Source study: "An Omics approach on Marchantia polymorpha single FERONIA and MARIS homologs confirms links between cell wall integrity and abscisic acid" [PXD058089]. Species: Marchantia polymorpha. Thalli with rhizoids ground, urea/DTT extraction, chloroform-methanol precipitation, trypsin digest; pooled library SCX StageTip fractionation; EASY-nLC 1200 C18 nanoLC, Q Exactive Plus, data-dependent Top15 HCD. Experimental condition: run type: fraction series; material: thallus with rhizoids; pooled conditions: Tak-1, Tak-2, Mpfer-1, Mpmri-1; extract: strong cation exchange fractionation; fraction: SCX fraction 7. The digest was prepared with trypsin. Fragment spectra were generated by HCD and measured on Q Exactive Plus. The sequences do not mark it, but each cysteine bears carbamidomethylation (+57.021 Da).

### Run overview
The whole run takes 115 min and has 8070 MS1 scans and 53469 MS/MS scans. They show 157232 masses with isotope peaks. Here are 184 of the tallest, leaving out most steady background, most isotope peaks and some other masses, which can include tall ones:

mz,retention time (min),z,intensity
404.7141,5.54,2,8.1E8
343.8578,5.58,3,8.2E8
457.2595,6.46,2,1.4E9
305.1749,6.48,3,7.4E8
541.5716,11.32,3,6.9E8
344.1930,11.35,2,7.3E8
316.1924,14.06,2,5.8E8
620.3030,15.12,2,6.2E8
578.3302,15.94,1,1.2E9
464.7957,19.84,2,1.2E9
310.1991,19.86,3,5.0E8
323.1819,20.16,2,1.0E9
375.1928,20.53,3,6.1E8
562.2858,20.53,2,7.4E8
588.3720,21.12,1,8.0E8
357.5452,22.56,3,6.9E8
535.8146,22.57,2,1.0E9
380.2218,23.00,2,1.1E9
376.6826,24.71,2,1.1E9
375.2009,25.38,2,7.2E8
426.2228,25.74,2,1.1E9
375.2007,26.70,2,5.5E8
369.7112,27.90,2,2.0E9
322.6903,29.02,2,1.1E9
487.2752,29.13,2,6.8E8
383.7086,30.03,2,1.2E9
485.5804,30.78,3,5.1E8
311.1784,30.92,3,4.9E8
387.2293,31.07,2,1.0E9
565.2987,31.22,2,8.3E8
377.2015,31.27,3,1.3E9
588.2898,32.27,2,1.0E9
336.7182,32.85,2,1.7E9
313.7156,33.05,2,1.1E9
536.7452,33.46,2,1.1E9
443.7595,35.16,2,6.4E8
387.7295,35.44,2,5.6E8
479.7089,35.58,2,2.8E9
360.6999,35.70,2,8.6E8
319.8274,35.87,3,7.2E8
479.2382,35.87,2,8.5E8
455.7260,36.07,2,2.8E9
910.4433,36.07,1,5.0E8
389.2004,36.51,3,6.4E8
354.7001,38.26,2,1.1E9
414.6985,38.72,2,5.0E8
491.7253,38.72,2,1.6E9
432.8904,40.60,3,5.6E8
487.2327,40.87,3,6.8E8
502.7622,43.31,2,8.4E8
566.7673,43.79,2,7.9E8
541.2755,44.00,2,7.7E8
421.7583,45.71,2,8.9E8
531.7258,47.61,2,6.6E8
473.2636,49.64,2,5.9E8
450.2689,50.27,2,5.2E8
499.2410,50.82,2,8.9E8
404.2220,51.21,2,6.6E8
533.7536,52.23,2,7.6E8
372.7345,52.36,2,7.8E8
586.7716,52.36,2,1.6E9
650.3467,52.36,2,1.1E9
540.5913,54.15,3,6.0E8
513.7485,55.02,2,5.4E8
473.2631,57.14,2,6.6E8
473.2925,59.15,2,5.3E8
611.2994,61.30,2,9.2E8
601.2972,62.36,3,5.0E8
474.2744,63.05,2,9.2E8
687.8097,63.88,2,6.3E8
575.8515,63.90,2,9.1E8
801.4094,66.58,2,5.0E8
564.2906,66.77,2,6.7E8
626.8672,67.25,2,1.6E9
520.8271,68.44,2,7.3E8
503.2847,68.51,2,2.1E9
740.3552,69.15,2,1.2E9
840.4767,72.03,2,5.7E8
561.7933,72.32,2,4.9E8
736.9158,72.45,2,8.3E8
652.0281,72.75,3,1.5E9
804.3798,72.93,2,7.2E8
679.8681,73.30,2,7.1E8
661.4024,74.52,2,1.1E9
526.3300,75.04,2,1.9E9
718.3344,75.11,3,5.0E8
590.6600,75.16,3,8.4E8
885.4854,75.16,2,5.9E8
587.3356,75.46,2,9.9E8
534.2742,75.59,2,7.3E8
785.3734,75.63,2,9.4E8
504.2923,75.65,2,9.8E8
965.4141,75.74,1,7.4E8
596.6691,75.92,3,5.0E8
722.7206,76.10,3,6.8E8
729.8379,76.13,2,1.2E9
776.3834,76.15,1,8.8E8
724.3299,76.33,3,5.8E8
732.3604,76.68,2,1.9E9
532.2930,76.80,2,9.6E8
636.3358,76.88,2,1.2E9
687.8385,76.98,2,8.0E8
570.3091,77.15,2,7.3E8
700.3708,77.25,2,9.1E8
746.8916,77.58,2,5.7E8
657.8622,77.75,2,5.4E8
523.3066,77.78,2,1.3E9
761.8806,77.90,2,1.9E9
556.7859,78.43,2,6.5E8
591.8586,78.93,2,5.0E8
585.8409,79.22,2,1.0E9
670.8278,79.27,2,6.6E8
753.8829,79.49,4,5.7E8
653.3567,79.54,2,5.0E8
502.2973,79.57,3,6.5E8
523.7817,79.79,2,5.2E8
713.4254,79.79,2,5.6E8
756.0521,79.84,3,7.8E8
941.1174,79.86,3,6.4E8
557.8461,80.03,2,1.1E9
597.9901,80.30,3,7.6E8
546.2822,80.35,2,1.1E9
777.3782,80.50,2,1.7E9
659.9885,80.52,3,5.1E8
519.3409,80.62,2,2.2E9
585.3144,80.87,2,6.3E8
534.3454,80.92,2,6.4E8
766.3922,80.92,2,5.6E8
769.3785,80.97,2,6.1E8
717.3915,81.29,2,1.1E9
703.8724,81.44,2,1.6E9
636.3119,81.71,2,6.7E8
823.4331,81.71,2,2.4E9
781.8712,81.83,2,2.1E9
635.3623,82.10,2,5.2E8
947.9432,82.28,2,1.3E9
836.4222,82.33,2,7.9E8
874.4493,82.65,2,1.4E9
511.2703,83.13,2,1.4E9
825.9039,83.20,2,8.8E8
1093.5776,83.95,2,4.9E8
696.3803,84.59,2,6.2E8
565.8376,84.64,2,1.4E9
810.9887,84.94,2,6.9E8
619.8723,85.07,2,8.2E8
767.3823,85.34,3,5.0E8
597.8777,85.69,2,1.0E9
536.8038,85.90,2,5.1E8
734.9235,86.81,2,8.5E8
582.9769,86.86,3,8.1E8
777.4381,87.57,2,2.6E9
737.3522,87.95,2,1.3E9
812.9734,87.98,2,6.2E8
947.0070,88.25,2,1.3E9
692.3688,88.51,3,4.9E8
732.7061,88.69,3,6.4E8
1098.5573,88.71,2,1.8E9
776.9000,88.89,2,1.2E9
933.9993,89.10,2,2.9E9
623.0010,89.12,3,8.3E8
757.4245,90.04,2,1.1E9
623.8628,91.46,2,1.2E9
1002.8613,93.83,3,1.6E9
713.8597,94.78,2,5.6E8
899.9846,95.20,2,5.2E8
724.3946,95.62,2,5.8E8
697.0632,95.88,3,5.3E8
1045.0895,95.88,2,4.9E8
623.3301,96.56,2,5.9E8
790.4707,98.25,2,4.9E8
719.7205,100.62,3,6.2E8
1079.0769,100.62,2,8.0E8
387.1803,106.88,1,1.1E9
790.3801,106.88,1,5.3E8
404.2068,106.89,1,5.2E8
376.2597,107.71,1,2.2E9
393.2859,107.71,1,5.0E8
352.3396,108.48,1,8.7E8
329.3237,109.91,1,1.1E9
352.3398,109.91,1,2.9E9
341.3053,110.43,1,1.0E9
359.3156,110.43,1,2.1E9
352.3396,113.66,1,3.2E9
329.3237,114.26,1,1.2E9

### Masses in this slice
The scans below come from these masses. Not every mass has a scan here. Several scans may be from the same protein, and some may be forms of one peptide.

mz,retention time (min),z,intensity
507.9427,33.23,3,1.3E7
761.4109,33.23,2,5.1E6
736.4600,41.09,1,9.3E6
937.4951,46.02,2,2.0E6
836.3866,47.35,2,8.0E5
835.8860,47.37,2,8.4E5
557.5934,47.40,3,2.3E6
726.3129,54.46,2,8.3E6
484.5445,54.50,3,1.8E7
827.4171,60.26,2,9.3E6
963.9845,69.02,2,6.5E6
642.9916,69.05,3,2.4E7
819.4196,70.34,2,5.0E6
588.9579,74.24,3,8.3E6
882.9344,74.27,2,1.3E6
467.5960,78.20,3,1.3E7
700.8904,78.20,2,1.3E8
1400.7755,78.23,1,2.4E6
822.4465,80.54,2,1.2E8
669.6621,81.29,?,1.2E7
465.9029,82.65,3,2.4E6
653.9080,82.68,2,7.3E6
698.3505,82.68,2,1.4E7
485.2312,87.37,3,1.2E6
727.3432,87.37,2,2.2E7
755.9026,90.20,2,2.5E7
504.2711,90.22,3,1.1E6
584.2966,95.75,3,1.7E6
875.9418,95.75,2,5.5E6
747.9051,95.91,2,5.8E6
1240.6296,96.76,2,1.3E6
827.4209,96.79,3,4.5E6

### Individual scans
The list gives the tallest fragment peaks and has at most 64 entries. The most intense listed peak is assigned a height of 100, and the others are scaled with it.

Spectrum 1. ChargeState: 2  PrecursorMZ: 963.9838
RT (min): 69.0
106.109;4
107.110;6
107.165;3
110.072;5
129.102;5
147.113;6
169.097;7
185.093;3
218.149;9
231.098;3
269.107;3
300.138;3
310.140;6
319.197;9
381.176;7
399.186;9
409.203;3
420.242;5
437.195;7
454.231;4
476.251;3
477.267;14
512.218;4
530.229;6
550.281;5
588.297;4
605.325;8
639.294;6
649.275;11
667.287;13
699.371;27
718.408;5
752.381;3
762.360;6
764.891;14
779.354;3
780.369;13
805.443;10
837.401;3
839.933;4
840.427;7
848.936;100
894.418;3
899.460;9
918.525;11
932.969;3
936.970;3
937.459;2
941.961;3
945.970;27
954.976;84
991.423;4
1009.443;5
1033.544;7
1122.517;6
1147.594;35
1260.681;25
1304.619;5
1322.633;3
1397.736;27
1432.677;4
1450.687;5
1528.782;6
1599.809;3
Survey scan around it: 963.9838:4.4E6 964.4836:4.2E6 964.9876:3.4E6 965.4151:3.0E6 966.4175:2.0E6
What each peak is: 147.11 is y1, 218.15 is y2, 319.20 is y3, 420.24 is y4, 477.27 is y5, 605.33 is y6, 718.41 is y7, 805.44 is y8, 918.53 is y9, 1033.54 is y10, 1147.59 is y11, 1260.68 is y12, 1397.74 is y13, 699.37 is y13++, 1528.78 is y14, 764.89 is y14++, 1599.81 is y15, 848.94 is y16++, 899.46 is y17++, 231.10 is b2, 399.19 is b4, 530.23 is b5, 667.29 is b6, 780.37 is b7, 894.42 is b8, 1009.44 is b9, 1122.52 is b10, 1322.63 is b12, 1450.69 is b13, 129.10 is y1-H2O, 588.30 is y6-NH3, 839.93 is y16-H2O++, 840.43 is y16-NH3++, 310.14 is b3-H2O, 381.18 is b4-H2O, 512.22 is b5-H2O, 649.28 is b6-H2O, 762.36 is b7-H2O, 991.42 is b9-H2O, 1304.62 is b12-H2O, 1432.68 is b13-H2O, 639.29 is a6, 954.98 is precursor-H2O++, 169.10 is internal-PA, 269.11 is internal-MH, 300.14 is internal-PAM, 437.20 is internal-PAMH, 550.28 is internal-PAMHI, 110.07 is imm(H)
Candidate peptides:
  ETPAMHINDLSLQGTTAK | almost certain, 99%
Source protein: Ribonuclease (AXG93_1027s1120, A0A176W327)

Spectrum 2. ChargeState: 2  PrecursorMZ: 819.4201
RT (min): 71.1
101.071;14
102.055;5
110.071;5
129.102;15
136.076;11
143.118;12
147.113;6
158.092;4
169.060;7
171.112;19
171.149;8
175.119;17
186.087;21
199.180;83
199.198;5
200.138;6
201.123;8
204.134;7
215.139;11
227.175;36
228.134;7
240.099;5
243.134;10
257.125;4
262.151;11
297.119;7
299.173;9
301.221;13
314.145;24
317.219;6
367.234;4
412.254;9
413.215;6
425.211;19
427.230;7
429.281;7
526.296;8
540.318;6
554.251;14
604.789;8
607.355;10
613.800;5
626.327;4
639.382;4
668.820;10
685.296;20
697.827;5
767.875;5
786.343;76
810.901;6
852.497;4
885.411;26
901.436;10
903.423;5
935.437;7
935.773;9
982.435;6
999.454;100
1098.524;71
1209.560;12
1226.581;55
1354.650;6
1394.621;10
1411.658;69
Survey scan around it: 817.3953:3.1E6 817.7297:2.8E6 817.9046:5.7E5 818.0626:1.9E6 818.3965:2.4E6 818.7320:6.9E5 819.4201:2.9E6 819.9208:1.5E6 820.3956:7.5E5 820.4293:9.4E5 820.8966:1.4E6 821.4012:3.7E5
What each peak is: 175.12 is y1, 262.15 is y2, 425.21 is y3, 554.25 is y4, 685.30 is y5, 786.34 is y6, 885.41 is y7, 999.45 is y8, 1098.52 is y9, 1226.58 is y10, 613.80 is y10++, 1354.65 is y11, 1411.66 is y12, 227.18 is b2, 412.25 is b4, 540.32 is b5, 639.38 is b6, 852.50 is b8, 158.09 is y1-NH3, 982.44 is y8-NH3, 1209.56 is y10-NH3, 604.79 is y10-H2O++, 668.82 is y11-H2O++, 697.83 is y12-NH3++, 199.18 is a2, 810.90 is precursor-NH3++, 143.12 is internal-IG-CO, 171.11 is internal-IG, 186.09 is internal-GQ, 200.14 is internal-QV-CO, 201.12 is internal-VT, 228.13 is internal-QV, 257.13 is internal-QQ, 299.17 is internal-IGQ, 314.15 is internal-GQQ, 413.22 is internal-GQQV, 427.23 is internal-IGQQ, 101.07 is imm(Q), 102.06 is imm(E), 136.08 is imm(Y)
Candidate peptides:
  LIGQQVNVTMEYSR | almost certain, 99%
Source protein: Ribonuclease (AXG93_1027s1120, A0A176W327)

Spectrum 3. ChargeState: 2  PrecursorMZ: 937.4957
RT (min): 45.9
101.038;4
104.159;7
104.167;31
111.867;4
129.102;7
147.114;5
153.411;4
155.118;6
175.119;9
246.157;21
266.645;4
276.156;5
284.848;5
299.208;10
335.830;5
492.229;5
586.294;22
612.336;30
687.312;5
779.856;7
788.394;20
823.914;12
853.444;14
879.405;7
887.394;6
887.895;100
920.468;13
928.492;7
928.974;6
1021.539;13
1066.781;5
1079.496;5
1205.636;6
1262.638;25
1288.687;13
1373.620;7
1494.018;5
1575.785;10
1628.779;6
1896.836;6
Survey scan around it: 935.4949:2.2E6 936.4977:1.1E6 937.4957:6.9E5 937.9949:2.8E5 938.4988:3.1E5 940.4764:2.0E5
What each peak is: 175.12 is y1, 246.16 is y2, 586.29 is y6, 1205.64 is y13, 1262.64 is y14, 1575.79 is y17, 788.39 is y17++, 823.91 is y18++, 299.21 is b3, 612.34 is b6, 853.44 is b9, 1021.54 is b11, 1288.69 is b14, 928.49 is precursor-H2O++, 928.97 is precursor-NH3++
Candidate peptides:
  KVAPTDGPSPAPAVPGADAR | highly likely, 90%
Source protein: Ribonuclease (AXG93_1027s1120, A0A176W327)

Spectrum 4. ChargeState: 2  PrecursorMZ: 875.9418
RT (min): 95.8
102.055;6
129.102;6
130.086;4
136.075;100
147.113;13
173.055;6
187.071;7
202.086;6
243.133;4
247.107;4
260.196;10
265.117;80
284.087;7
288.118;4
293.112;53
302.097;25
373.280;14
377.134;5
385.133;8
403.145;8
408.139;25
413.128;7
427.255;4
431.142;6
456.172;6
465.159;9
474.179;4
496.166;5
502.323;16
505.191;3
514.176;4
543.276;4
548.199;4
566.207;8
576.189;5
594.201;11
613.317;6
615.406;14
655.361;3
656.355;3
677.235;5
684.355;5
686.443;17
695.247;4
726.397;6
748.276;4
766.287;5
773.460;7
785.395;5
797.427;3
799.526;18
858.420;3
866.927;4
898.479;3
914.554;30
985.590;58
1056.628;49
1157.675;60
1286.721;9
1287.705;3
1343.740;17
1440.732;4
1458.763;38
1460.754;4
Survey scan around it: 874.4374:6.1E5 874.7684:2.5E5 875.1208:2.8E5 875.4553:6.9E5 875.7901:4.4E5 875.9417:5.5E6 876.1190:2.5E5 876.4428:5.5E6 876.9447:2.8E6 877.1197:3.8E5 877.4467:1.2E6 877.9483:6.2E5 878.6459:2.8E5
What each peak is: 147.11 is y1, 260.20 is y2, 373.28 is y3, 502.32 is y4, 615.41 is y5, 686.44 is y6, 799.53 is y7, 914.55 is y8, 985.59 is y9, 1056.63 is y10, 1157.68 is y11, 1286.72 is y12, 1343.74 is y13, 1458.76 is y14, 293.11 is b2, 408.14 is b3, 465.16 is b4, 594.20 is b5, 695.25 is b6, 766.29 is b7, 129.10 is y1-H2O, 130.09 is y1-NH3, 785.40 is y15-H2O++, 576.19 is b5-H2O, 677.24 is b6-H2O, 748.28 is b7-H2O, 265.12 is a2, 566.21 is a5, 866.93 is precursor-H2O++, 173.06 is internal-DG, 187.07 is internal-GE, 243.13 is internal-LE, 284.09 is internal-EDG-H2O, 288.12 is internal-GET, 302.10 is internal-EDG, 403.15 is internal-DGET, 427.26 is internal-LALE, 431.14 is internal-EDGE, 102.06 is imm(E), 136.08 is imm(Y)
Candidate peptides:
  YEDGETAADLALELLK | almost certain, 99%
Source protein: Ribonuclease (AXG93_1027s1120, A0A176W327)

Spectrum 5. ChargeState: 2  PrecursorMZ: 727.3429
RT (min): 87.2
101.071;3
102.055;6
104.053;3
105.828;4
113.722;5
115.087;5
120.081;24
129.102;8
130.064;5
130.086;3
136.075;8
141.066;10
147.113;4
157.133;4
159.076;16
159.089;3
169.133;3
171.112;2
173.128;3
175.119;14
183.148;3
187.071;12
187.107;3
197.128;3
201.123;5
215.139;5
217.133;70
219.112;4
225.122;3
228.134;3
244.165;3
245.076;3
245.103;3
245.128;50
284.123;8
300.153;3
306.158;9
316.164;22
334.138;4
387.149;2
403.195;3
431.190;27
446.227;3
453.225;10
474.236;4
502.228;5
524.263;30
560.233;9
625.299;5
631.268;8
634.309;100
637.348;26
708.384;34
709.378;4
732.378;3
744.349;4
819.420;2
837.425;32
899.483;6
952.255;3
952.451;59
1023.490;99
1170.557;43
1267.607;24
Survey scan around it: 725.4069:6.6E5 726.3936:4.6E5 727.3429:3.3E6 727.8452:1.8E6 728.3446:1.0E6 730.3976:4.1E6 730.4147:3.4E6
What each peak is: 175.12 is y1, 306.16 is y2, 453.23 is y3, 524.26 is y4, 637.35 is y5, 708.38 is y6, 837.43 is y7, 952.45 is y8, 1023.49 is y9, 1170.56 is y10, 1267.61 is y11, 634.31 is y11++, 187.07 is b2, 284.12 is b3, 431.19 is b4, 502.23 is b5, 819.42 is y7-H2O, 625.30 is y11-H2O++, 159.08 is a2, 403.20 is a4, 474.24 is a5, 217.13 is internal-PF-CO, 219.11 is internal-FA, 245.08 is internal-DE, 245.13 is internal-PF, 316.16 is internal-PFA, 334.14 is internal-FAD, 387.15 is internal-ADEA, 560.23 is internal-PFADE, 631.27 is internal-PFADEA, 102.06 is imm(E), 104.05 is imm(M), 120.08 is imm(F)
Candidate peptides:
  GEPFADEAIAFMR | almost certain, 99%
Source protein: Ribonuclease (AXG93_1027s1120, A0A176W327)

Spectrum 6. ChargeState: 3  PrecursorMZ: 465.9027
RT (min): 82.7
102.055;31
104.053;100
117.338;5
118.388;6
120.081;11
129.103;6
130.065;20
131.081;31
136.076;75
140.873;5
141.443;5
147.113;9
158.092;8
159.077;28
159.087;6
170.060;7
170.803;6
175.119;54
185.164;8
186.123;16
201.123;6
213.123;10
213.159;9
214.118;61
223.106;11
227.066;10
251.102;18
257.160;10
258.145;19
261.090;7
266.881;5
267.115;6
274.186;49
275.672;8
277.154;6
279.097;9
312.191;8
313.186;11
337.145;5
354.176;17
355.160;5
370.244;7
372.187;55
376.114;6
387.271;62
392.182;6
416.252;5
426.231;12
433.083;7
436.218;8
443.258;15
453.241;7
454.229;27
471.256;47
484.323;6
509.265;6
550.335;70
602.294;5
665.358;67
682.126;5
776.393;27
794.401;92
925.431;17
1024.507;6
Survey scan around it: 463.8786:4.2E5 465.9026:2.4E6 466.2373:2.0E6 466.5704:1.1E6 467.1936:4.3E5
What each peak is: 175.12 is y1, 274.19 is y2, 387.27 is y3, 550.34 is y4, 275.67 is y4++, 665.36 is y5, 794.40 is y6, 925.43 is y7, 1024.51 is y8, 159.08 is b2, 258.15 is b3, 372.19 is b4, 471.26 is b5, 602.29 is b6, 158.09 is y1-NH3, 257.16 is y2-NH3, 370.24 is y3-NH3, 776.39 is y6-H2O, 354.18 is b4-H2O, 355.16 is b4-NH3, 453.24 is b5-H2O, 454.23 is b5-NH3, 131.08 is a2, 443.26 is a5, 185.16 is internal-LV-CO, 186.12 is internal-VN-CO, 213.16 is internal-LV, 214.12 is internal-VN, 251.10 is internal-DY-CO, 261.09 is internal-ME, 277.15 is internal-YL, 279.10 is internal-DY, 313.19 is internal-VNV, 376.11 is internal-MED, 392.18 is internal-DYL, 102.06 is imm(E), 104.05 is imm(M), 136.08 is imm(Y)
Candidate peptides:
  SAVNVMEDYLVR | almost certain, 99%
Source protein: Glutamyl-tRNA(Gln) amidotransferase subunit A, chloroplastic/mitochondrial (GATA, A0A176WIP2)

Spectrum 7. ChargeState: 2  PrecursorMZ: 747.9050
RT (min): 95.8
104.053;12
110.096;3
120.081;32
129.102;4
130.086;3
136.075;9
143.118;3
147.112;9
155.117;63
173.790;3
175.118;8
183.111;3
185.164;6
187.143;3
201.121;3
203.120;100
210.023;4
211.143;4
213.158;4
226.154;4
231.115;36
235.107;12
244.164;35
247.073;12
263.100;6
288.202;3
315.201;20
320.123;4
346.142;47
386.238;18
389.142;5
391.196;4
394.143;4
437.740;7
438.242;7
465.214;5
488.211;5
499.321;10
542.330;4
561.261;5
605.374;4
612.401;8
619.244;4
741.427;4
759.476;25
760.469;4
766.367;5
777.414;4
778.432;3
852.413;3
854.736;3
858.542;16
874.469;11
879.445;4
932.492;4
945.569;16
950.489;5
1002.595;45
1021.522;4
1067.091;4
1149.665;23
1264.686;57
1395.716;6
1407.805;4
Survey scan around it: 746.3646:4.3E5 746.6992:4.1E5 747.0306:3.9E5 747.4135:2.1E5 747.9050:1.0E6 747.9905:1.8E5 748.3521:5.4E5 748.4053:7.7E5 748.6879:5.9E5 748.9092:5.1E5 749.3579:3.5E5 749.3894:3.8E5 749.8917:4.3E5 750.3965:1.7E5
What each peak is: 147.11 is y1, 244.16 is y2, 315.20 is y3, 386.24 is y4, 499.32 is y5, 612.40 is y6, 759.48 is y7, 858.54 is y8, 945.57 is y9, 1002.60 is y10, 1149.67 is y11, 1264.69 is y12, 1395.72 is y13, 231.12 is b2, 346.14 is b3, 129.10 is y1-H2O, 130.09 is y1-NH3, 226.15 is y2-H2O, 203.12 is a2, 235.11 is internal-DF-CO, 247.07 is internal-MD, 263.10 is internal-DF, 320.12 is internal-DFG, 391.20 is internal-FGSV, 394.14 is internal-MDF, 104.05 is imm(M), 120.08 is imm(F)
Candidate peptides:
  VMDFGSVFLLAAPK | almost certain, 99%
Source protein: Ribonuclease (AXG93_1027s1120, A0A176W327)

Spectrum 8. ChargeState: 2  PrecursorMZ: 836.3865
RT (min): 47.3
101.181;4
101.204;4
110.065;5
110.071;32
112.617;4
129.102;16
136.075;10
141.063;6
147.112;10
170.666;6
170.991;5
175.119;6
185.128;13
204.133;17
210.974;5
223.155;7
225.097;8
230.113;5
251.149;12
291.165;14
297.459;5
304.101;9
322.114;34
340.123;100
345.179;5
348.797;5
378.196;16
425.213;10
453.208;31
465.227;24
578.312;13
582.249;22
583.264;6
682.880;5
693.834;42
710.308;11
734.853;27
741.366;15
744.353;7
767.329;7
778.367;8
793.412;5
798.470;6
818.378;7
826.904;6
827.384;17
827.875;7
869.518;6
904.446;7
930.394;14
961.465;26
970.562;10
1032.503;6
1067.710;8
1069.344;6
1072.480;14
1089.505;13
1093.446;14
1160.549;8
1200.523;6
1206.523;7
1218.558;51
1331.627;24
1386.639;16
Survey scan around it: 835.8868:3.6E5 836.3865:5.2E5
What each peak is: 147.11 is y1, 204.13 is y2, 291.17 is y3, 378.20 is y4, 465.23 is y5, 578.31 is y6, 741.37 is y7, 904.45 is y8, 961.47 is y9, 1089.51 is y10, 1218.56 is y11, 1331.63 is y12, 734.85 is y13++, 778.37 is y14++, 340.12 is b3, 453.21 is b4, 582.25 is b5, 710.31 is b6, 767.33 is b7, 930.39 is b8, 1093.45 is b9, 1206.52 is b10, 129.10 is y1-H2O, 1072.48 is y10-NH3, 322.11 is b3-H2O, 425.21 is a4, 223.16 is internal-HI-CO, 225.10 is internal-SH, 251.15 is internal-HI, 110.07 is imm(H), 136.08 is imm(Y)
Candidate peptides:
  DSHIEQGYYLSSSGK picked at isotope +1 | almost certain, 99%
Source protein: Glutamyl-tRNA(Gln) amidotransferase subunit A, chloroplastic/mitochondrial (GATA, A0A176WIP2)

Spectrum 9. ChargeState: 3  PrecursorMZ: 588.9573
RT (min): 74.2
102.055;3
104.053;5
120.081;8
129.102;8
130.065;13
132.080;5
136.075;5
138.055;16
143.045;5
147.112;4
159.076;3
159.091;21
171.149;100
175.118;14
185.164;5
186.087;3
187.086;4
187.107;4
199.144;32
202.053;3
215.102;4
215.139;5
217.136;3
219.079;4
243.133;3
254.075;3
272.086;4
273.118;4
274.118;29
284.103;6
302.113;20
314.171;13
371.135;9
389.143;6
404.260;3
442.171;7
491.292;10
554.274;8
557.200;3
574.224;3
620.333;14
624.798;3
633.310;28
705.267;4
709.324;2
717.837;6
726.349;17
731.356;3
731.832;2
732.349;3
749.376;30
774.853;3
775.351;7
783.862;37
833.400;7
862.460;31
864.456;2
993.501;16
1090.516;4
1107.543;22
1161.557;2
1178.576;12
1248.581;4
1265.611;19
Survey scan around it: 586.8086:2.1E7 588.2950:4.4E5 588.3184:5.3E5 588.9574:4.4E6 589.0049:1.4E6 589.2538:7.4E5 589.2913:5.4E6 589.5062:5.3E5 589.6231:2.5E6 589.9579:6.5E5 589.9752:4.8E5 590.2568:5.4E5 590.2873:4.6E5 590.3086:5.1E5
What each peak is: 175.12 is y1, 404.26 is y3, 491.29 is y4, 620.33 is y5, 749.38 is y6, 862.46 is y7, 993.50 is y8, 1107.54 is y9, 554.27 is y9++, 1178.58 is y10, 1265.61 is y11, 633.31 is y11++, 726.35 is y12++, 783.86 is y13++, 833.40 is y14++, 199.14 is b2, 314.17 is b3, 732.35 is y6-NH3, 1090.52 is y9-NH3, 1161.56 is y10-NH3, 1248.58 is y11-NH3, 624.80 is y11-NH3++, 717.84 is y12-NH3++, 774.85 is y13-H2O++, 775.35 is y13-NH3++, 171.15 is a2, 159.08 is internal-SA, 186.09 is internal-AN, 187.11 is internal-VD-CO, 215.10 is internal-VD, 215.14 is internal-LE-CO, 243.13 is internal-LE, 273.12 is internal-SAN, 274.12 is internal-WS, 302.11 is internal-DW, 371.14 is internal-DWS-H2O, 389.14 is internal-DWS, 102.06 is imm(E), 104.05 is imm(M), 159.09 is imm(W)
Candidate peptides:
  VVDWSANMLEESTKR | almost certain, 99%
Source protein: Ribonuclease (AXG93_1027s1120, A0A176W327)

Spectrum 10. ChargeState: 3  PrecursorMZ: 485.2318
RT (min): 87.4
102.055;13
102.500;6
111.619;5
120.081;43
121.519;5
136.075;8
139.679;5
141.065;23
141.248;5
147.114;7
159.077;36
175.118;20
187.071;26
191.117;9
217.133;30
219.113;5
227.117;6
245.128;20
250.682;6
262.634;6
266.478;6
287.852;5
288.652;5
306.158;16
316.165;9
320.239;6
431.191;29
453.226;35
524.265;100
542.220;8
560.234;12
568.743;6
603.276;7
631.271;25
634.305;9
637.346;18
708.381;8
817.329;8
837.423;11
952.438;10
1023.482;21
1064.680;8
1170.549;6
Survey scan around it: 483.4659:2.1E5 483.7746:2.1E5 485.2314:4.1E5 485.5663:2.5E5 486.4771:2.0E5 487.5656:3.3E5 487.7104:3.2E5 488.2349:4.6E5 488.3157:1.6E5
The same neutral mass as scan 5, at another charge and at about the same time. The peaks in common include scan 5's y4, y5, y6, y7, y8, y9, y10 and y11++.
What each peak is: 175.12 is y1, 306.16 is y2, 453.23 is y3, 227.12 is y3++, 524.27 is y4, 262.63 is y4++, 637.35 is y5, 708.38 is y6, 837.42 is y7, 952.44 is y8, 1023.48 is y9, 1170.55 is y10, 634.31 is y11++, 187.07 is b2, 431.19 is b4, 817.33 is b8, 159.08 is a2, 191.12 is internal-FA-CO, 217.13 is internal-PF-CO, 219.11 is internal-FA, 245.13 is internal-PF, 316.17 is internal-PFA, 560.23 is internal-PFADE, 631.27 is internal-PFADEA, 102.06 is imm(E), 120.08 is imm(F)
Candidate peptides:
  GEPFADEAIAFMR | almost certain, 99%
Source protein: Ribonuclease (AXG93_1027s1120, A0A176W327)

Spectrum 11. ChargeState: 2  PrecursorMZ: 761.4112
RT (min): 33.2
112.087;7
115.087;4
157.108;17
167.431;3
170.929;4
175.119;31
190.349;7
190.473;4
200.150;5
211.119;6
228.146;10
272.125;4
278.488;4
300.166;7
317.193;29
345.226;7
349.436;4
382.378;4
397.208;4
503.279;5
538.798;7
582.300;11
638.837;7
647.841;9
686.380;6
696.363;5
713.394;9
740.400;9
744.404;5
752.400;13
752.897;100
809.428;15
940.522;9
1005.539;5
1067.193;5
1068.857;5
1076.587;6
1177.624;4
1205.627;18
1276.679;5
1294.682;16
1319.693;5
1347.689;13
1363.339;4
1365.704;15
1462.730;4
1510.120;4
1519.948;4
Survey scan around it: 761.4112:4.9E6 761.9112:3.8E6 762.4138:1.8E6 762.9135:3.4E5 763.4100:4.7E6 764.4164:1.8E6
What each peak is: 175.12 is y1, 317.19 is y3, 713.39 is y7, 940.52 is y9, 1294.68 is y13, 647.84 is y13++, 1365.70 is y14, 228.15 is b2, 582.30 is b6, 809.43 is b8, 1005.54 is b10, 503.28 is b10++, 1076.59 is b11, 538.80 is b11++, 1205.63 is b12, 1276.68 is b13, 638.84 is b13++, 1347.69 is b14, 157.11 is y1-H2O, 300.17 is y3-NH3, 696.36 is y7-NH3, 211.12 is b2-NH3, 200.15 is a2, 752.40 is precursor-H2O++, 752.90 is precursor-NH3++, 272.13 is internal-AEA, 397.21 is internal-PVAE, 112.09 is imm(R-NH3)
Candidate peptides:
  RAPAGEVQPVAEAAR | almost certain, 99%
Source protein: Ribonuclease (AXG93_1027s1120, A0A176W327)

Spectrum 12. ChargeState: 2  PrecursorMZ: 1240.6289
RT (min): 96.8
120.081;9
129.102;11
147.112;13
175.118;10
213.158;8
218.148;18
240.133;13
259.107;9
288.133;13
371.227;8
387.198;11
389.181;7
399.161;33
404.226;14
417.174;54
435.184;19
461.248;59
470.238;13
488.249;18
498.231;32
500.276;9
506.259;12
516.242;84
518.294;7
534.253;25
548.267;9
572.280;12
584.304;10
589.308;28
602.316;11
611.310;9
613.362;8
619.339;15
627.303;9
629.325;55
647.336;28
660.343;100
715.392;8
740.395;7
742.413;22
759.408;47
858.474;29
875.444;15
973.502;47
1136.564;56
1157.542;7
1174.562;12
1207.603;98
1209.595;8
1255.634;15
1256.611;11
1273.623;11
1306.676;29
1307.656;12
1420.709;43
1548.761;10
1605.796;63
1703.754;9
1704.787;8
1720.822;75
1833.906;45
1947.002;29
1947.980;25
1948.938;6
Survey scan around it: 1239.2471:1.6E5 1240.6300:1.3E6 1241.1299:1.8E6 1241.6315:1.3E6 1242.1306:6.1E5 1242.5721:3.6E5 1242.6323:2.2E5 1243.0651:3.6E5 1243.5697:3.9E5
What each peak is: 147.11 is y1, 218.15 is y2, 404.23 is y3, 461.25 is y4, 589.31 is y5, 660.34 is y6, 759.41 is y7, 858.47 is y8, 973.50 is y9, 1136.56 is y10, 1207.60 is y11, 1306.68 is y12, 1420.71 is y13, 1548.76 is y14, 1605.80 is y15, 1720.82 is y16, 1833.91 is y17, 1947.00 is y18, 435.18 is b4, 534.25 is b5, 647.34 is b6, 875.44 is b8, 1174.56 is b11, 1273.62 is b12, 129.10 is y1-H2O, 387.20 is y3-NH3, 572.28 is y5-NH3, 259.11 is b2-H2O, 417.17 is b4-H2O, 516.24 is b5-H2O, 629.33 is b6-H2O, 742.41 is b7-H2O, 1157.54 is b11-NH3, 1255.63 is b12-H2O, 1256.61 is b12-NH3, 1704.79 is b16-NH3, 506.26 is a5, 619.34 is a6, 213.16 is internal-VL, 371.23 is internal-GTVL, 120.08 is imm(F)
Candidate peptides:
  EFGTVLLDGQNVAYDVVAQGWAK | almost certain, 99%
Source protein: Ribonuclease (AXG93_1027s1120, A0A176W327)

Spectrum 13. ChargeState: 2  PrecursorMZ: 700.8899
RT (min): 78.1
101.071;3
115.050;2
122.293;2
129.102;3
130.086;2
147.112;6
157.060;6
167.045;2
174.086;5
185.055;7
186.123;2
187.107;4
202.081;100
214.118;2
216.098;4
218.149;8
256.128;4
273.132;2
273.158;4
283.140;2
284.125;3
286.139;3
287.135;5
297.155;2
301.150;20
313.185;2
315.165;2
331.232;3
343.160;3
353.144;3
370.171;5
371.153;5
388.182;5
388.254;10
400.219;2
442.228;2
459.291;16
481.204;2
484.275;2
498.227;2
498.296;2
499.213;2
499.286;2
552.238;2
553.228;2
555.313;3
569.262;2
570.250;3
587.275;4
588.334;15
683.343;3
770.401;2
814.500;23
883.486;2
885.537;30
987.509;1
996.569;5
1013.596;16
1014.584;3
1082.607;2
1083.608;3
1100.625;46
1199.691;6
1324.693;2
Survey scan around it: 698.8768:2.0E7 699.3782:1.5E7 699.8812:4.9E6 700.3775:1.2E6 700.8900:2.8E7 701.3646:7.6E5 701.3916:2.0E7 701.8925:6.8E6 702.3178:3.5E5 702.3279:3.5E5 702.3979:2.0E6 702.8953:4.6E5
What each peak is: 147.11 is y1, 218.15 is y2, 331.23 is y3, 388.25 is y4, 459.29 is y5, 588.33 is y6, 814.50 is y8, 885.54 is y9, 1013.60 is y10, 1100.63 is y11, 1199.69 is y12, 202.08 is b2, 301.15 is b3, 388.18 is b4, 587.28 is b6, 129.10 is y1-H2O, 130.09 is y1-NH3, 996.57 is y10-NH3, 498.30 is y10-H2O++, 1082.61 is y11-H2O, 1083.61 is y11-NH3, 185.06 is b2-NH3, 283.14 is b3-H2O, 284.13 is b3-NH3, 370.17 is b4-H2O, 371.15 is b4-NH3, 498.23 is b5-H2O, 499.21 is b5-NH3, 569.26 is b6-H2O, 570.25 is b6-NH3, 174.09 is a2, 186.12 is internal-NV-CO, 187.11 is internal-VS, 214.12 is internal-NV, 216.10 is internal-SQ, 287.14 is internal-SQA, 297.16 is internal-VSQ-H2O, 313.19 is internal-QAL, 315.17 is internal-VSQ, 400.22 is internal-SQAL, 101.07 is imm(Q)
Candidate peptides:
  SNVSQALLEAGLAK | almost certain, 99%
Source protein: Ribonuclease (AXG93_1027s1120, A0A176W327)

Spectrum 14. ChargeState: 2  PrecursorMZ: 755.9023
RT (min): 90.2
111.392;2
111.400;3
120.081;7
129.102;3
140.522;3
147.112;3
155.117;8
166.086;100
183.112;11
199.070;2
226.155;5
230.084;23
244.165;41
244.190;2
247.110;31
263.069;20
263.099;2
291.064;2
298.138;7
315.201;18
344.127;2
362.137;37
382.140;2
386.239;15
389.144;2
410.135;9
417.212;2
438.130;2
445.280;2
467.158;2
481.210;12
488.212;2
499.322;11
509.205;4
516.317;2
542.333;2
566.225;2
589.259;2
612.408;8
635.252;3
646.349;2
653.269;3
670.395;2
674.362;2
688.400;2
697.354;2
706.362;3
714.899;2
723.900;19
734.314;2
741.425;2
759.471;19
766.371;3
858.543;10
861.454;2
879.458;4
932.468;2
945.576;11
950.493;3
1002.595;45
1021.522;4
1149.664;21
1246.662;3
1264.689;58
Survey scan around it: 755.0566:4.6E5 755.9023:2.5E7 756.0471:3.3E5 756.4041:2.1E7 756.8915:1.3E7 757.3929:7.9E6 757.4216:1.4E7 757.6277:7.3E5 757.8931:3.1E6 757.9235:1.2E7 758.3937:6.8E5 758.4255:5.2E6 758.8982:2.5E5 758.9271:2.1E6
Relative to scan 7, this peptide measures about 15.99 Da heavier. The peaks in common include that scan's y5, y6, y7, y8, y9, y10, y11 and y12. Shifted by that mass: that scan's b2 to 247.11, b3 to 362.14.
What each peak is: 147.11 is y1, 244.17 is y2, 315.20 is y3, 386.24 is y4, 499.32 is y5, 612.41 is y6, 759.47 is y7, 858.54 is y8, 945.58 is y9, 1002.60 is y10, 1149.66 is y11, 1264.69 is y12, 706.36 is y13++, 247.11 is b2, 362.14 is b3, 509.21 is b4, 566.23 is b5, 129.10 is y1-H2O, 226.16 is y2-H2O, 674.36 is y13-CH4SO++, 697.35 is y13-H2O++, 183.11 is b2-CH4SO, 298.14 is b3-CH4SO, 344.13 is b3-H2O, 589.26 is b6-CH4SO, 635.25 is b6-H2O, 734.31 is b7-H2O, 481.21 is a4, 723.90 is precursor-CH4SO++, 263.07 is internal-M(ox)D, 410.14 is internal-M(ox)DF, 445.28 is internal-FLLA, 467.16 is internal-M(ox)DFG, 120.08 is imm(F)
Candidate peptides:
  VM(ox)DFGSVFLLAAPK | almost certain, 99%
Source protein: Ribonuclease (AXG93_1027s1120, A0A176W327)

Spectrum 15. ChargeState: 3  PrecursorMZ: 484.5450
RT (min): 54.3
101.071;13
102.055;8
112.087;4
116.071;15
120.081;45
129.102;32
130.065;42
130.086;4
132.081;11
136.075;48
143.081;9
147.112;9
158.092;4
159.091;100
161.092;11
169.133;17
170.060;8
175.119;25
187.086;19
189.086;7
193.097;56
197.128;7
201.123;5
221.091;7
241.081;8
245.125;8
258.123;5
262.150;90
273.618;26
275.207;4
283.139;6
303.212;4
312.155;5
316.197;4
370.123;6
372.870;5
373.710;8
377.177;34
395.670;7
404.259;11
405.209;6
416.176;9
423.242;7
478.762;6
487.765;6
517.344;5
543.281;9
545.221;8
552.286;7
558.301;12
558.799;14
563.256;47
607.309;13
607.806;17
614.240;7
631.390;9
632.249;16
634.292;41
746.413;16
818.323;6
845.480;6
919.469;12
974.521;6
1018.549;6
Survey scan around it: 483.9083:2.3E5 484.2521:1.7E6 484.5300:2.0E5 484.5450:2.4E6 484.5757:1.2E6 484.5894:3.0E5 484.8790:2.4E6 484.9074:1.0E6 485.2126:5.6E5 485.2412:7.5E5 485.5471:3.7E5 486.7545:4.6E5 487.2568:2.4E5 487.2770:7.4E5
What each peak is: 175.12 is y1, 262.15 is y2, 377.18 is y3, 563.26 is y4, 634.29 is y5, 416.18 is b4, 545.22 is b5, 632.25 is b6, 818.32 is b7, 158.09 is y1-NH3, 245.13 is y2-NH3, 273.62 is y4-NH3++, 283.14 is b3-H2O, 614.24 is b6-H2O, 258.12 is internal-WA, 102.06 is imm(E), 112.09 is imm(R-NH3), 159.09 is imm(W)
Candidate peptides:
  DGKDESWAWDSR | almost certain, 99%
Source protein: Ribonuclease (AXG93_1027s1120, A0A176W327)

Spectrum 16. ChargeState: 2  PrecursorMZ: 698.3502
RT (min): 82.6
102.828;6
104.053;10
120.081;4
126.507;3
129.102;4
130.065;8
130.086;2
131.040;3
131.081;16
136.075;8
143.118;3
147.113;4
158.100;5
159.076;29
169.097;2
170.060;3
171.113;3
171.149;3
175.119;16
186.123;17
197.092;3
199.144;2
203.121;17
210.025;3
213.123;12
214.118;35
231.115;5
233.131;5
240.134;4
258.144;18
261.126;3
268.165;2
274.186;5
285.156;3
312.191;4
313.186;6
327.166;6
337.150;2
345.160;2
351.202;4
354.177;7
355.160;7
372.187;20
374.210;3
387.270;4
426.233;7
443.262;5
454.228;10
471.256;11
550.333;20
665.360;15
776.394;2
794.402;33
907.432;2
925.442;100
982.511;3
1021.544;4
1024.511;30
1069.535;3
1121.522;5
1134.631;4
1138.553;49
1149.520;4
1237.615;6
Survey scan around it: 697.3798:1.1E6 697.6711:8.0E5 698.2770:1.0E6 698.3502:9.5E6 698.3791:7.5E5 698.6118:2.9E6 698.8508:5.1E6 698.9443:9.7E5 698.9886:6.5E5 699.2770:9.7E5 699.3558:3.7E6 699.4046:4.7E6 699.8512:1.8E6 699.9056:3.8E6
Same neutral mass as scan 6, at another charge and at about the same time. Recurring here: that scan's y1, y2, y3, y4, y5, y6, y7 and y8.
What each peak is: 175.12 is y1, 274.19 is y2, 387.27 is y3, 550.33 is y4, 665.36 is y5, 794.40 is y6, 925.44 is y7, 1024.51 is y8, 1138.55 is y9, 1237.62 is y10, 159.08 is b2, 258.14 is b3, 372.19 is b4, 471.26 is b5, 776.39 is y6-H2O, 907.43 is y7-H2O, 1121.52 is y9-NH3, 240.13 is b3-H2O, 354.18 is b4-H2O, 355.16 is b4-NH3, 454.23 is b5-NH3, 131.08 is a2, 443.26 is a5, 143.12 is internal-AV-CO, 171.11 is internal-AV, 186.12 is internal-VN-CO, 203.12 is internal-VM-CO, 214.12 is internal-VN, 231.12 is internal-VM, 285.16 is internal-AVN, 313.19 is internal-VNV, 345.16 is internal-NVM, 104.05 is imm(M), 136.08 is imm(Y)
Candidate peptides:
  SAVNVMEDYLVR | almost certain, 99%
Source protein: Glutamyl-tRNA(Gln) amidotransferase subunit A, chloroplastic/mitochondrial (GATA, A0A176WIP2)

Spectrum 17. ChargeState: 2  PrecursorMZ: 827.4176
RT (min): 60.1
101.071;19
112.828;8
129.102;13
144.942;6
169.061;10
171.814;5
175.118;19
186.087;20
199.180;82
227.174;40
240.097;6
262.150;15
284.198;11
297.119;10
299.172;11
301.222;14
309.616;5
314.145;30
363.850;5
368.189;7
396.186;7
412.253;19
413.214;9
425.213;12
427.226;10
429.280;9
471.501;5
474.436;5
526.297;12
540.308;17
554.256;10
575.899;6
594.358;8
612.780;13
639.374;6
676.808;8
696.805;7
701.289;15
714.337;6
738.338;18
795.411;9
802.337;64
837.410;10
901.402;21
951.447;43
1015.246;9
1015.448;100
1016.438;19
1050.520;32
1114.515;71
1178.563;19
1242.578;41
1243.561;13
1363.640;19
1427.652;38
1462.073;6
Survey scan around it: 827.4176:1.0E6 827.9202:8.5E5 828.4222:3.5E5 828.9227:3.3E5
Relative to scan 2, this peptide measures about 15.99 Da heavier. Shared peaks include that scan's b2, b4, b5, b6, y1, y2, y3 and y4. Shifted by that mass: that scan's y5 to 701.29, y6 to 802.34, y7 to 901.40, y8 to 1015.45, y9 to 1114.52.
What each peak is: 175.12 is y1, 262.15 is y2, 425.21 is y3, 554.26 is y4, 701.29 is y5, 802.34 is y6, 901.40 is y7, 1015.45 is y8, 1114.52 is y9, 1242.58 is y10, 1427.65 is y12, 714.34 is y12++, 227.17 is b2, 284.20 is b3, 412.25 is b4, 540.31 is b5, 639.37 is b6, 738.34 is y6-CH4SO, 837.41 is y7-CH4SO, 951.45 is y8-CH4SO, 1050.52 is y9-CH4SO, 612.78 is y10-H2O++, 676.81 is y11-H2O++, 199.18 is a2, 795.41 is precursor-CH4SO++, 186.09 is internal-GQ, 299.17 is internal-IGQ, 314.15 is internal-GQQ, 413.21 is internal-GQQV, 427.23 is internal-IGQQ, 101.07 is imm(Q)
Candidate peptides:
  LIGQQVNVTM(ox)EYSR | almost certain, 99%
Source protein: Ribonuclease (AXG93_1027s1120, A0A176W327)

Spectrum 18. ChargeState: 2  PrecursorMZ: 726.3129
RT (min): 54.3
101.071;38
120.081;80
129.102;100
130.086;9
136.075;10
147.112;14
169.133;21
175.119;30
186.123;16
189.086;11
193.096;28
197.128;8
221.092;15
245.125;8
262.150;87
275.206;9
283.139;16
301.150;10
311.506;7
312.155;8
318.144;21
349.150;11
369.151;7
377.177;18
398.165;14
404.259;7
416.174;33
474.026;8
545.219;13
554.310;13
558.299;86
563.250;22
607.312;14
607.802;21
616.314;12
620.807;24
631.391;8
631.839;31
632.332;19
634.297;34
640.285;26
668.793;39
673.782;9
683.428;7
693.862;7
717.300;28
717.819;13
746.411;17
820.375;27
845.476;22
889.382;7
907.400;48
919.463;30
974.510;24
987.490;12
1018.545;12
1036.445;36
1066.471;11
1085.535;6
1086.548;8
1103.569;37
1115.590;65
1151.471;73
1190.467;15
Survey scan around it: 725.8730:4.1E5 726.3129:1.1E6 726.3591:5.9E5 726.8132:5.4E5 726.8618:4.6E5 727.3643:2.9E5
Same neutral mass as scan 15, at another charge and at about the same time. Shared peaks include that scan's b4, b5, y1, y2, y3, y4 and y5.
What each peak is: 175.12 is y1, 262.15 is y2, 377.18 is y3, 563.25 is y4, 634.30 is y5, 820.38 is y6, 907.40 is y7, 1036.45 is y8, 1151.47 is y9, 640.29 is y10++, 668.79 is y11++, 301.15 is b3, 416.17 is b4, 545.22 is b5, 889.38 is b8, 1190.47 is b10, 245.13 is y2-NH3, 283.14 is b3-H2O, 398.17 is b4-H2O, 717.30 is precursor-H2O++
Candidate peptides:
  DGKDESWAWDSR | almost certain, 99%
Source protein: Ribonuclease (AXG93_1027s1120, A0A176W327)

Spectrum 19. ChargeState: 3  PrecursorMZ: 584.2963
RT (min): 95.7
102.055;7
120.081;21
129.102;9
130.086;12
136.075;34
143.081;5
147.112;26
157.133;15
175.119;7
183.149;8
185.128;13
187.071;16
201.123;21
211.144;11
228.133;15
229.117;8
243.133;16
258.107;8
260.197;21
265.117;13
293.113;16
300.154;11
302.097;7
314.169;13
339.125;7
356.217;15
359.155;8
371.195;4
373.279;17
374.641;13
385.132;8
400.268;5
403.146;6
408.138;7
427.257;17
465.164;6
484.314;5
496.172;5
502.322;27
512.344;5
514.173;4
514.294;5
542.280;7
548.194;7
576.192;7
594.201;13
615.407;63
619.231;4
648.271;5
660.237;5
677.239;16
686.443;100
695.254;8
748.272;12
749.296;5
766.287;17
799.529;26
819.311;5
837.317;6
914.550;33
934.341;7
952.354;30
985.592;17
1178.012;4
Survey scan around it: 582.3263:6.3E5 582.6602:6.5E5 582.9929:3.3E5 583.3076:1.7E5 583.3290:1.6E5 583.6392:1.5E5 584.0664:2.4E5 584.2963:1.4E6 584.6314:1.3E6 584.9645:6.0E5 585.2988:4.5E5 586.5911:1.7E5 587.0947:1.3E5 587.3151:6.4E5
The same neutral mass as scan 4, at another charge and at about the same time. Recurring here: scan 4's y2, y3, y4, y5, y6, y7, y8 and y9.
What each peak is: 147.11 is y1, 260.20 is y2, 373.28 is y3, 502.32 is y4, 615.41 is y5, 686.44 is y6, 799.53 is y7, 400.27 is y7++, 914.55 is y8, 985.59 is y9, 293.11 is b2, 408.14 is b3, 465.16 is b4, 594.20 is b5, 695.25 is b6, 766.29 is b7, 837.32 is b8, 952.35 is b9, 129.10 is y1-H2O, 130.09 is y1-NH3, 484.31 is y4-H2O, 576.19 is b5-H2O, 677.24 is b6-H2O, 748.27 is b7-H2O, 819.31 is b8-H2O, 934.34 is b9-H2O, 265.12 is a2, 143.08 is internal-AA, 157.13 is internal-LA-CO, 185.13 is internal-LA, 187.07 is internal-GE, 201.12 is internal-DL-CO, 229.12 is internal-DL, 243.13 is internal-LE, 258.11 is internal-AAD, 300.15 is internal-ADL, 302.10 is internal-EDG, 314.17 is internal-ALE, 356.22 is internal-LEL, 359.16 is internal-GETA, 403.15 is internal-DGET, 427.26 is internal-LALE, 102.06 is imm(E), 136.08 is imm(Y)
Candidate peptides:
  YEDGETAADLALELLK | almost certain, 99%
Source protein: Ribonuclease (AXG93_1027s1120, A0A176W327)

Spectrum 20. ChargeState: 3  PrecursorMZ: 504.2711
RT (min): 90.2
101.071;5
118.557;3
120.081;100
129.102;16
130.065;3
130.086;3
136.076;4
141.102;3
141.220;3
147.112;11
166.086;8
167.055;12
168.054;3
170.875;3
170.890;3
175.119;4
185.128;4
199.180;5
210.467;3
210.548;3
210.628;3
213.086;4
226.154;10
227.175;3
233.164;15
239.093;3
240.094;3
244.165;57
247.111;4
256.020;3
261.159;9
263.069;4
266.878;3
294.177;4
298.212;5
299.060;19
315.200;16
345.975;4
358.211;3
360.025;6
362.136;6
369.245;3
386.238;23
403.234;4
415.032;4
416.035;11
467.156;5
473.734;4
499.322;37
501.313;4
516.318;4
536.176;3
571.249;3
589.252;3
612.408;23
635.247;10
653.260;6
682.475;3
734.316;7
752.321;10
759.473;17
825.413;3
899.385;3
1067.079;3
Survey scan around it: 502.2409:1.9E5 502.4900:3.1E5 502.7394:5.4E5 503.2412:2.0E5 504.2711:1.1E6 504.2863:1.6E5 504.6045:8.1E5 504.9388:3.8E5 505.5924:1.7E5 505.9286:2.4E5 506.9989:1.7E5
Same neutral mass as scan 14, at another charge and at about the same time. Shared peaks include that scan's b3, y1, y2, y3, y4, y5, y6 and y7.
What each peak is: 147.11 is y1, 244.17 is y2, 315.20 is y3, 386.24 is y4, 499.32 is y5, 612.41 is y6, 759.47 is y7, 247.11 is b2, 362.14 is b3, 653.26 is b6, 752.32 is b7, 899.39 is b8, 129.10 is y1-H2O, 130.09 is y1-NH3, 226.15 is y2-H2O, 635.25 is b6-H2O, 734.32 is b7-H2O, 185.13 is internal-LA, 199.18 is internal-LL-CO, 227.18 is internal-LL, 233.16 is internal-FL-CO, 261.16 is internal-FL, 263.07 is internal-M(ox)D, 298.21 is internal-LLA, 369.25 is internal-LLAA, 467.16 is internal-M(ox)DFG, 120.08 is imm(F)
Candidate peptides:
  VM(ox)DFGSVFLLAAPK | almost certain, 99%
Source protein: Ribonuclease (AXG93_1027s1120, A0A176W327)

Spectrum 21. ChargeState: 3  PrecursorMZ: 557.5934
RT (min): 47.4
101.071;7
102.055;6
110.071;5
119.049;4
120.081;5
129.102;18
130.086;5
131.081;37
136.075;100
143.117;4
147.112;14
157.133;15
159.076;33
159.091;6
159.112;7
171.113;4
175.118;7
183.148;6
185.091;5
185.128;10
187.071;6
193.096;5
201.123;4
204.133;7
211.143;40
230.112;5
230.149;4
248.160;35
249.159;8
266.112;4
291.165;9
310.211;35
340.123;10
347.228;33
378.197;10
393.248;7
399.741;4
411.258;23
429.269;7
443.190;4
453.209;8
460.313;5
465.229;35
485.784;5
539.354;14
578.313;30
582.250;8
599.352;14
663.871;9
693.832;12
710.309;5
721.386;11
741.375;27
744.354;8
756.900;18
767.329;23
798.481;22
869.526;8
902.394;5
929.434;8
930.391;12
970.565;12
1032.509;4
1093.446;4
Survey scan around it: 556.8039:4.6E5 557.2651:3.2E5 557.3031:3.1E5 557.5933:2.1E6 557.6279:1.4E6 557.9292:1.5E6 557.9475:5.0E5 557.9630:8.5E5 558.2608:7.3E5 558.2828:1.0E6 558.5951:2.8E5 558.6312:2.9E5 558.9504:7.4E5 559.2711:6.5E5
What each peak is: 147.11 is y1, 204.13 is y2, 291.17 is y3, 378.20 is y4, 465.23 is y5, 578.31 is y6, 741.38 is y7, 340.12 is b3, 453.21 is b4, 582.25 is b5, 710.31 is b6, 767.33 is b7, 930.39 is b8, 1093.45 is b9, 129.10 is y1-H2O, 130.09 is y1-NH3, 902.39 is a8, 101.07 is imm(Q), 102.06 is imm(E), 110.07 is imm(H), 136.08 is imm(Y)
Candidate peptides:
  DSHIEQGYYLSSSGK | almost certain, 99%
Source protein: Glutamyl-tRNA(Gln) amidotransferase subunit A, chloroplastic/mitochondrial (GATA, A0A176WIP2)

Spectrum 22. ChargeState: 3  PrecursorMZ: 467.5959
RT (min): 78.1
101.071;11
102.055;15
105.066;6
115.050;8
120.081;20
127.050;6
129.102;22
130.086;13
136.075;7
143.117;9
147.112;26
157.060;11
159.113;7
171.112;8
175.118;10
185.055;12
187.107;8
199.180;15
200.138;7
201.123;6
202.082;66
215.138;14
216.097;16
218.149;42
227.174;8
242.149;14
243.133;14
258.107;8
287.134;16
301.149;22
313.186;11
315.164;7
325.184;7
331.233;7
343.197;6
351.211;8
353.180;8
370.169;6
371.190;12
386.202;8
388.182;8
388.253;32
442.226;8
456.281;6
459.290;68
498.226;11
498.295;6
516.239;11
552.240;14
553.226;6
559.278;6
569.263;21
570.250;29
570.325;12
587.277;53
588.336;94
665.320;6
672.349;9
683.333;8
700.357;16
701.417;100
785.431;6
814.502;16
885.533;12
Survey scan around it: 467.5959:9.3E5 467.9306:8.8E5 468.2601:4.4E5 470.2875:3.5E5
Same neutral mass as scan 13, at another charge and at about the same time. Shared peaks include that scan's y1, y2, y3, y4, y5, y6, y8 and y9.
What each peak is: 147.11 is y1, 218.15 is y2, 331.23 is y3, 388.25 is y4, 459.29 is y5, 588.34 is y6, 701.42 is y7, 351.21 is y7++, 814.50 is y8, 885.53 is y9, 202.08 is b2, 301.15 is b3, 388.18 is b4, 516.24 is b5, 587.28 is b6, 700.36 is b7, 129.10 is y1-H2O, 130.09 is y1-NH3, 200.14 is y2-H2O, 201.12 is y2-NH3, 570.33 is y6-H2O, 498.30 is y10-H2O++, 185.06 is b2-NH3, 370.17 is b4-H2O, 498.23 is b5-H2O, 569.26 is b6-H2O, 570.25 is b6-NH3, 683.33 is b7-NH3, 559.28 is a6, 143.12 is internal-GL-CO, 159.11 is internal-VS-CO, 171.11 is internal-GL, 187.11 is internal-VS, 199.18 is internal-LL-CO, 215.14 is internal-LE-CO, 216.10 is internal-SQ, 227.17 is internal-LL, 242.15 is internal-AGL, 243.13 is internal-LE, 258.11 is internal-EAG, 287.13 is internal-SQA, 313.19 is internal-QAL, 315.16 is internal-VSQ, 371.19 is internal-LEAG, 386.20 is internal-VSQA, 101.07 is imm(Q), 102.06 is imm(E)
Candidate peptides:
  SNVSQALLEAGLAK | almost certain, 99%
Source protein: Ribonuclease (AXG93_1027s1120, A0A176W327)

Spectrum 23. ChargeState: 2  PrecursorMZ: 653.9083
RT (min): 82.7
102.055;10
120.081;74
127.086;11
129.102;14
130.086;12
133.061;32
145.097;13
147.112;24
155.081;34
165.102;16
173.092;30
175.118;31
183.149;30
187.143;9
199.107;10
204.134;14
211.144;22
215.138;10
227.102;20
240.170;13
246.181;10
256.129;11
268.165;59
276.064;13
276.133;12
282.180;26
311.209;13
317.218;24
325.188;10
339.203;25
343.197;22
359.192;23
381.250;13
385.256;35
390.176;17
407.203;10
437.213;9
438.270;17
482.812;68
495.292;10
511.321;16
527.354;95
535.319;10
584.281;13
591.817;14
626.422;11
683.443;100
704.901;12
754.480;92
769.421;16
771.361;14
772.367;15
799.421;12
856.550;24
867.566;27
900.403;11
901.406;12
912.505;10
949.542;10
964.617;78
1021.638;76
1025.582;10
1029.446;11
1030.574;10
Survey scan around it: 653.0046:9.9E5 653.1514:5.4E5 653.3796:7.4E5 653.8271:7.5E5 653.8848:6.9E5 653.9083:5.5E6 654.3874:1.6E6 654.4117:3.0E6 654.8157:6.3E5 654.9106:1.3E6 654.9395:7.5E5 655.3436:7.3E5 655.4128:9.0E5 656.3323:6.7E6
What each peak is: 147.11 is y1, 246.18 is y2, 317.22 is y3, 527.35 is y5, 626.42 is y6, 683.44 is y7, 754.48 is y8, 867.57 is y9, 964.62 is y10, 482.81 is y10++, 1021.64 is y11, 511.32 is y11++, 173.09 is b2, 343.20 is b4, 129.10 is y1-H2O, 130.09 is y1-NH3, 155.08 is b2-H2O, 268.17 is b3-H2O, 325.19 is b4-H2O, 535.32 is b6-H2O, 145.10 is a2, 183.15 is internal-PL-CO, 187.14 is internal-TI-CO, 211.14 is internal-PL, 215.14 is internal-TI, 282.18 is internal-PLA, 339.20 is internal-GPLA, 381.25 is internal-IGPL, 438.27 is internal-PLAGV
Candidate peptides:
  ATIGPLAGVPIAVK | almost certain, 99%
Source protein: Glutamyl-tRNA(Gln) amidotransferase subunit A, chloroplastic/mitochondrial (GATA, A0A176WIP2)

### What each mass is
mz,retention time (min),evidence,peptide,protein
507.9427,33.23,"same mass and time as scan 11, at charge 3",RAPAGEVQPVAEAAR,Ribonuclease (A0A176W327)
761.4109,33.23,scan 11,RAPAGEVQPVAEAAR,Ribonuclease (A0A176W327)
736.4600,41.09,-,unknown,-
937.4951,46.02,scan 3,KVAPTDGPSPAPAVPGADAR,Ribonuclease (A0A176W327)
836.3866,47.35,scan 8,DSHIEQGYYLSSSGK picked at isotope +1,GATA
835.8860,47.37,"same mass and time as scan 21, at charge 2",DSHIEQGYYLSSSGK,GATA
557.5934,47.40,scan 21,DSHIEQGYYLSSSGK,GATA
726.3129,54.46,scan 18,DGKDESWAWDSR,Ribonuclease (A0A176W327)
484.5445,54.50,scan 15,DGKDESWAWDSR,Ribonuclease (A0A176W327)
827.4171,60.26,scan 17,LIGQQVNVTM(ox)EYSR,Ribonuclease (A0A176W327)
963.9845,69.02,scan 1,ETPAMHINDLSLQGTTAK,Ribonuclease (A0A176W327)
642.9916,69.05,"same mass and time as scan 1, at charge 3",ETPAMHINDLSLQGTTAK,Ribonuclease (A0A176W327)
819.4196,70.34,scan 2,LIGQQVNVTMEYSR,Ribonuclease (A0A176W327)
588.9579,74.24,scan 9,VVDWSANMLEESTKR,Ribonuclease (A0A176W327)
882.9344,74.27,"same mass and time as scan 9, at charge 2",VVDWSANMLEESTKR,Ribonuclease (A0A176W327)
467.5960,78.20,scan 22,SNVSQALLEAGLAK,Ribonuclease (A0A176W327)
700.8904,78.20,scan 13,SNVSQALLEAGLAK,Ribonuclease (A0A176W327)
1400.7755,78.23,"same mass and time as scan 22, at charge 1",SNVSQALLEAGLAK,Ribonuclease (A0A176W327)
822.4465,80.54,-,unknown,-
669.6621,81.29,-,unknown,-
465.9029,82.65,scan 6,SAVNVMEDYLVR,GATA
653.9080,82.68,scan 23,ATIGPLAGVPIAVK,GATA
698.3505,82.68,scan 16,SAVNVMEDYLVR,GATA
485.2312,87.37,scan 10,GEPFADEAIAFMR,Ribonuclease (A0A176W327)
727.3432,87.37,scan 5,GEPFADEAIAFMR,Ribonuclease (A0A176W327)
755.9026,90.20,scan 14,VM(ox)DFGSVFLLAAPK,Ribonuclease (A0A176W327)
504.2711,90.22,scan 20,VM(ox)DFGSVFLLAAPK,Ribonuclease (A0A176W327)
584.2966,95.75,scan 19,YEDGETAADLALELLK,Ribonuclease (A0A176W327)
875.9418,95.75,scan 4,YEDGETAADLALELLK,Ribonuclease (A0A176W327)
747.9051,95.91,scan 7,VMDFGSVFLLAAPK,Ribonuclease (A0A176W327)
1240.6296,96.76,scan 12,EFGTVLLDGQNVAYDVVAQGWAK,Ribonuclease (A0A176W327)
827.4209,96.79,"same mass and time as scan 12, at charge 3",EFGTVLLDGQNVAYDVVAQGWAK,Ribonuclease (A0A176W327)

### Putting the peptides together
- Scans 1, 2, 3, 4, 5, 7, 9, 10, 11, 12, 13, 14, 15, 17, 18, 19, 20 and 22: 11 peptides of Ribonuclease (AXG93_1027s1120, A0A176W327). These scans cover residues 49-60, 86-108, 220-234, 314-329, 335-349, 449-496, 564-581, 632-644 and 674-687 of its 994 residues.
- Scans 6, 8, 16, 21 and 23: 3 peptides of Glutamyl-tRNA(Gln) amidotransferase subunit A, chloroplastic/mitochondrial (GATA, A0A176WIP2). These scans cover residues 74-85, 118-131 and 951-965 of its 1174 residues.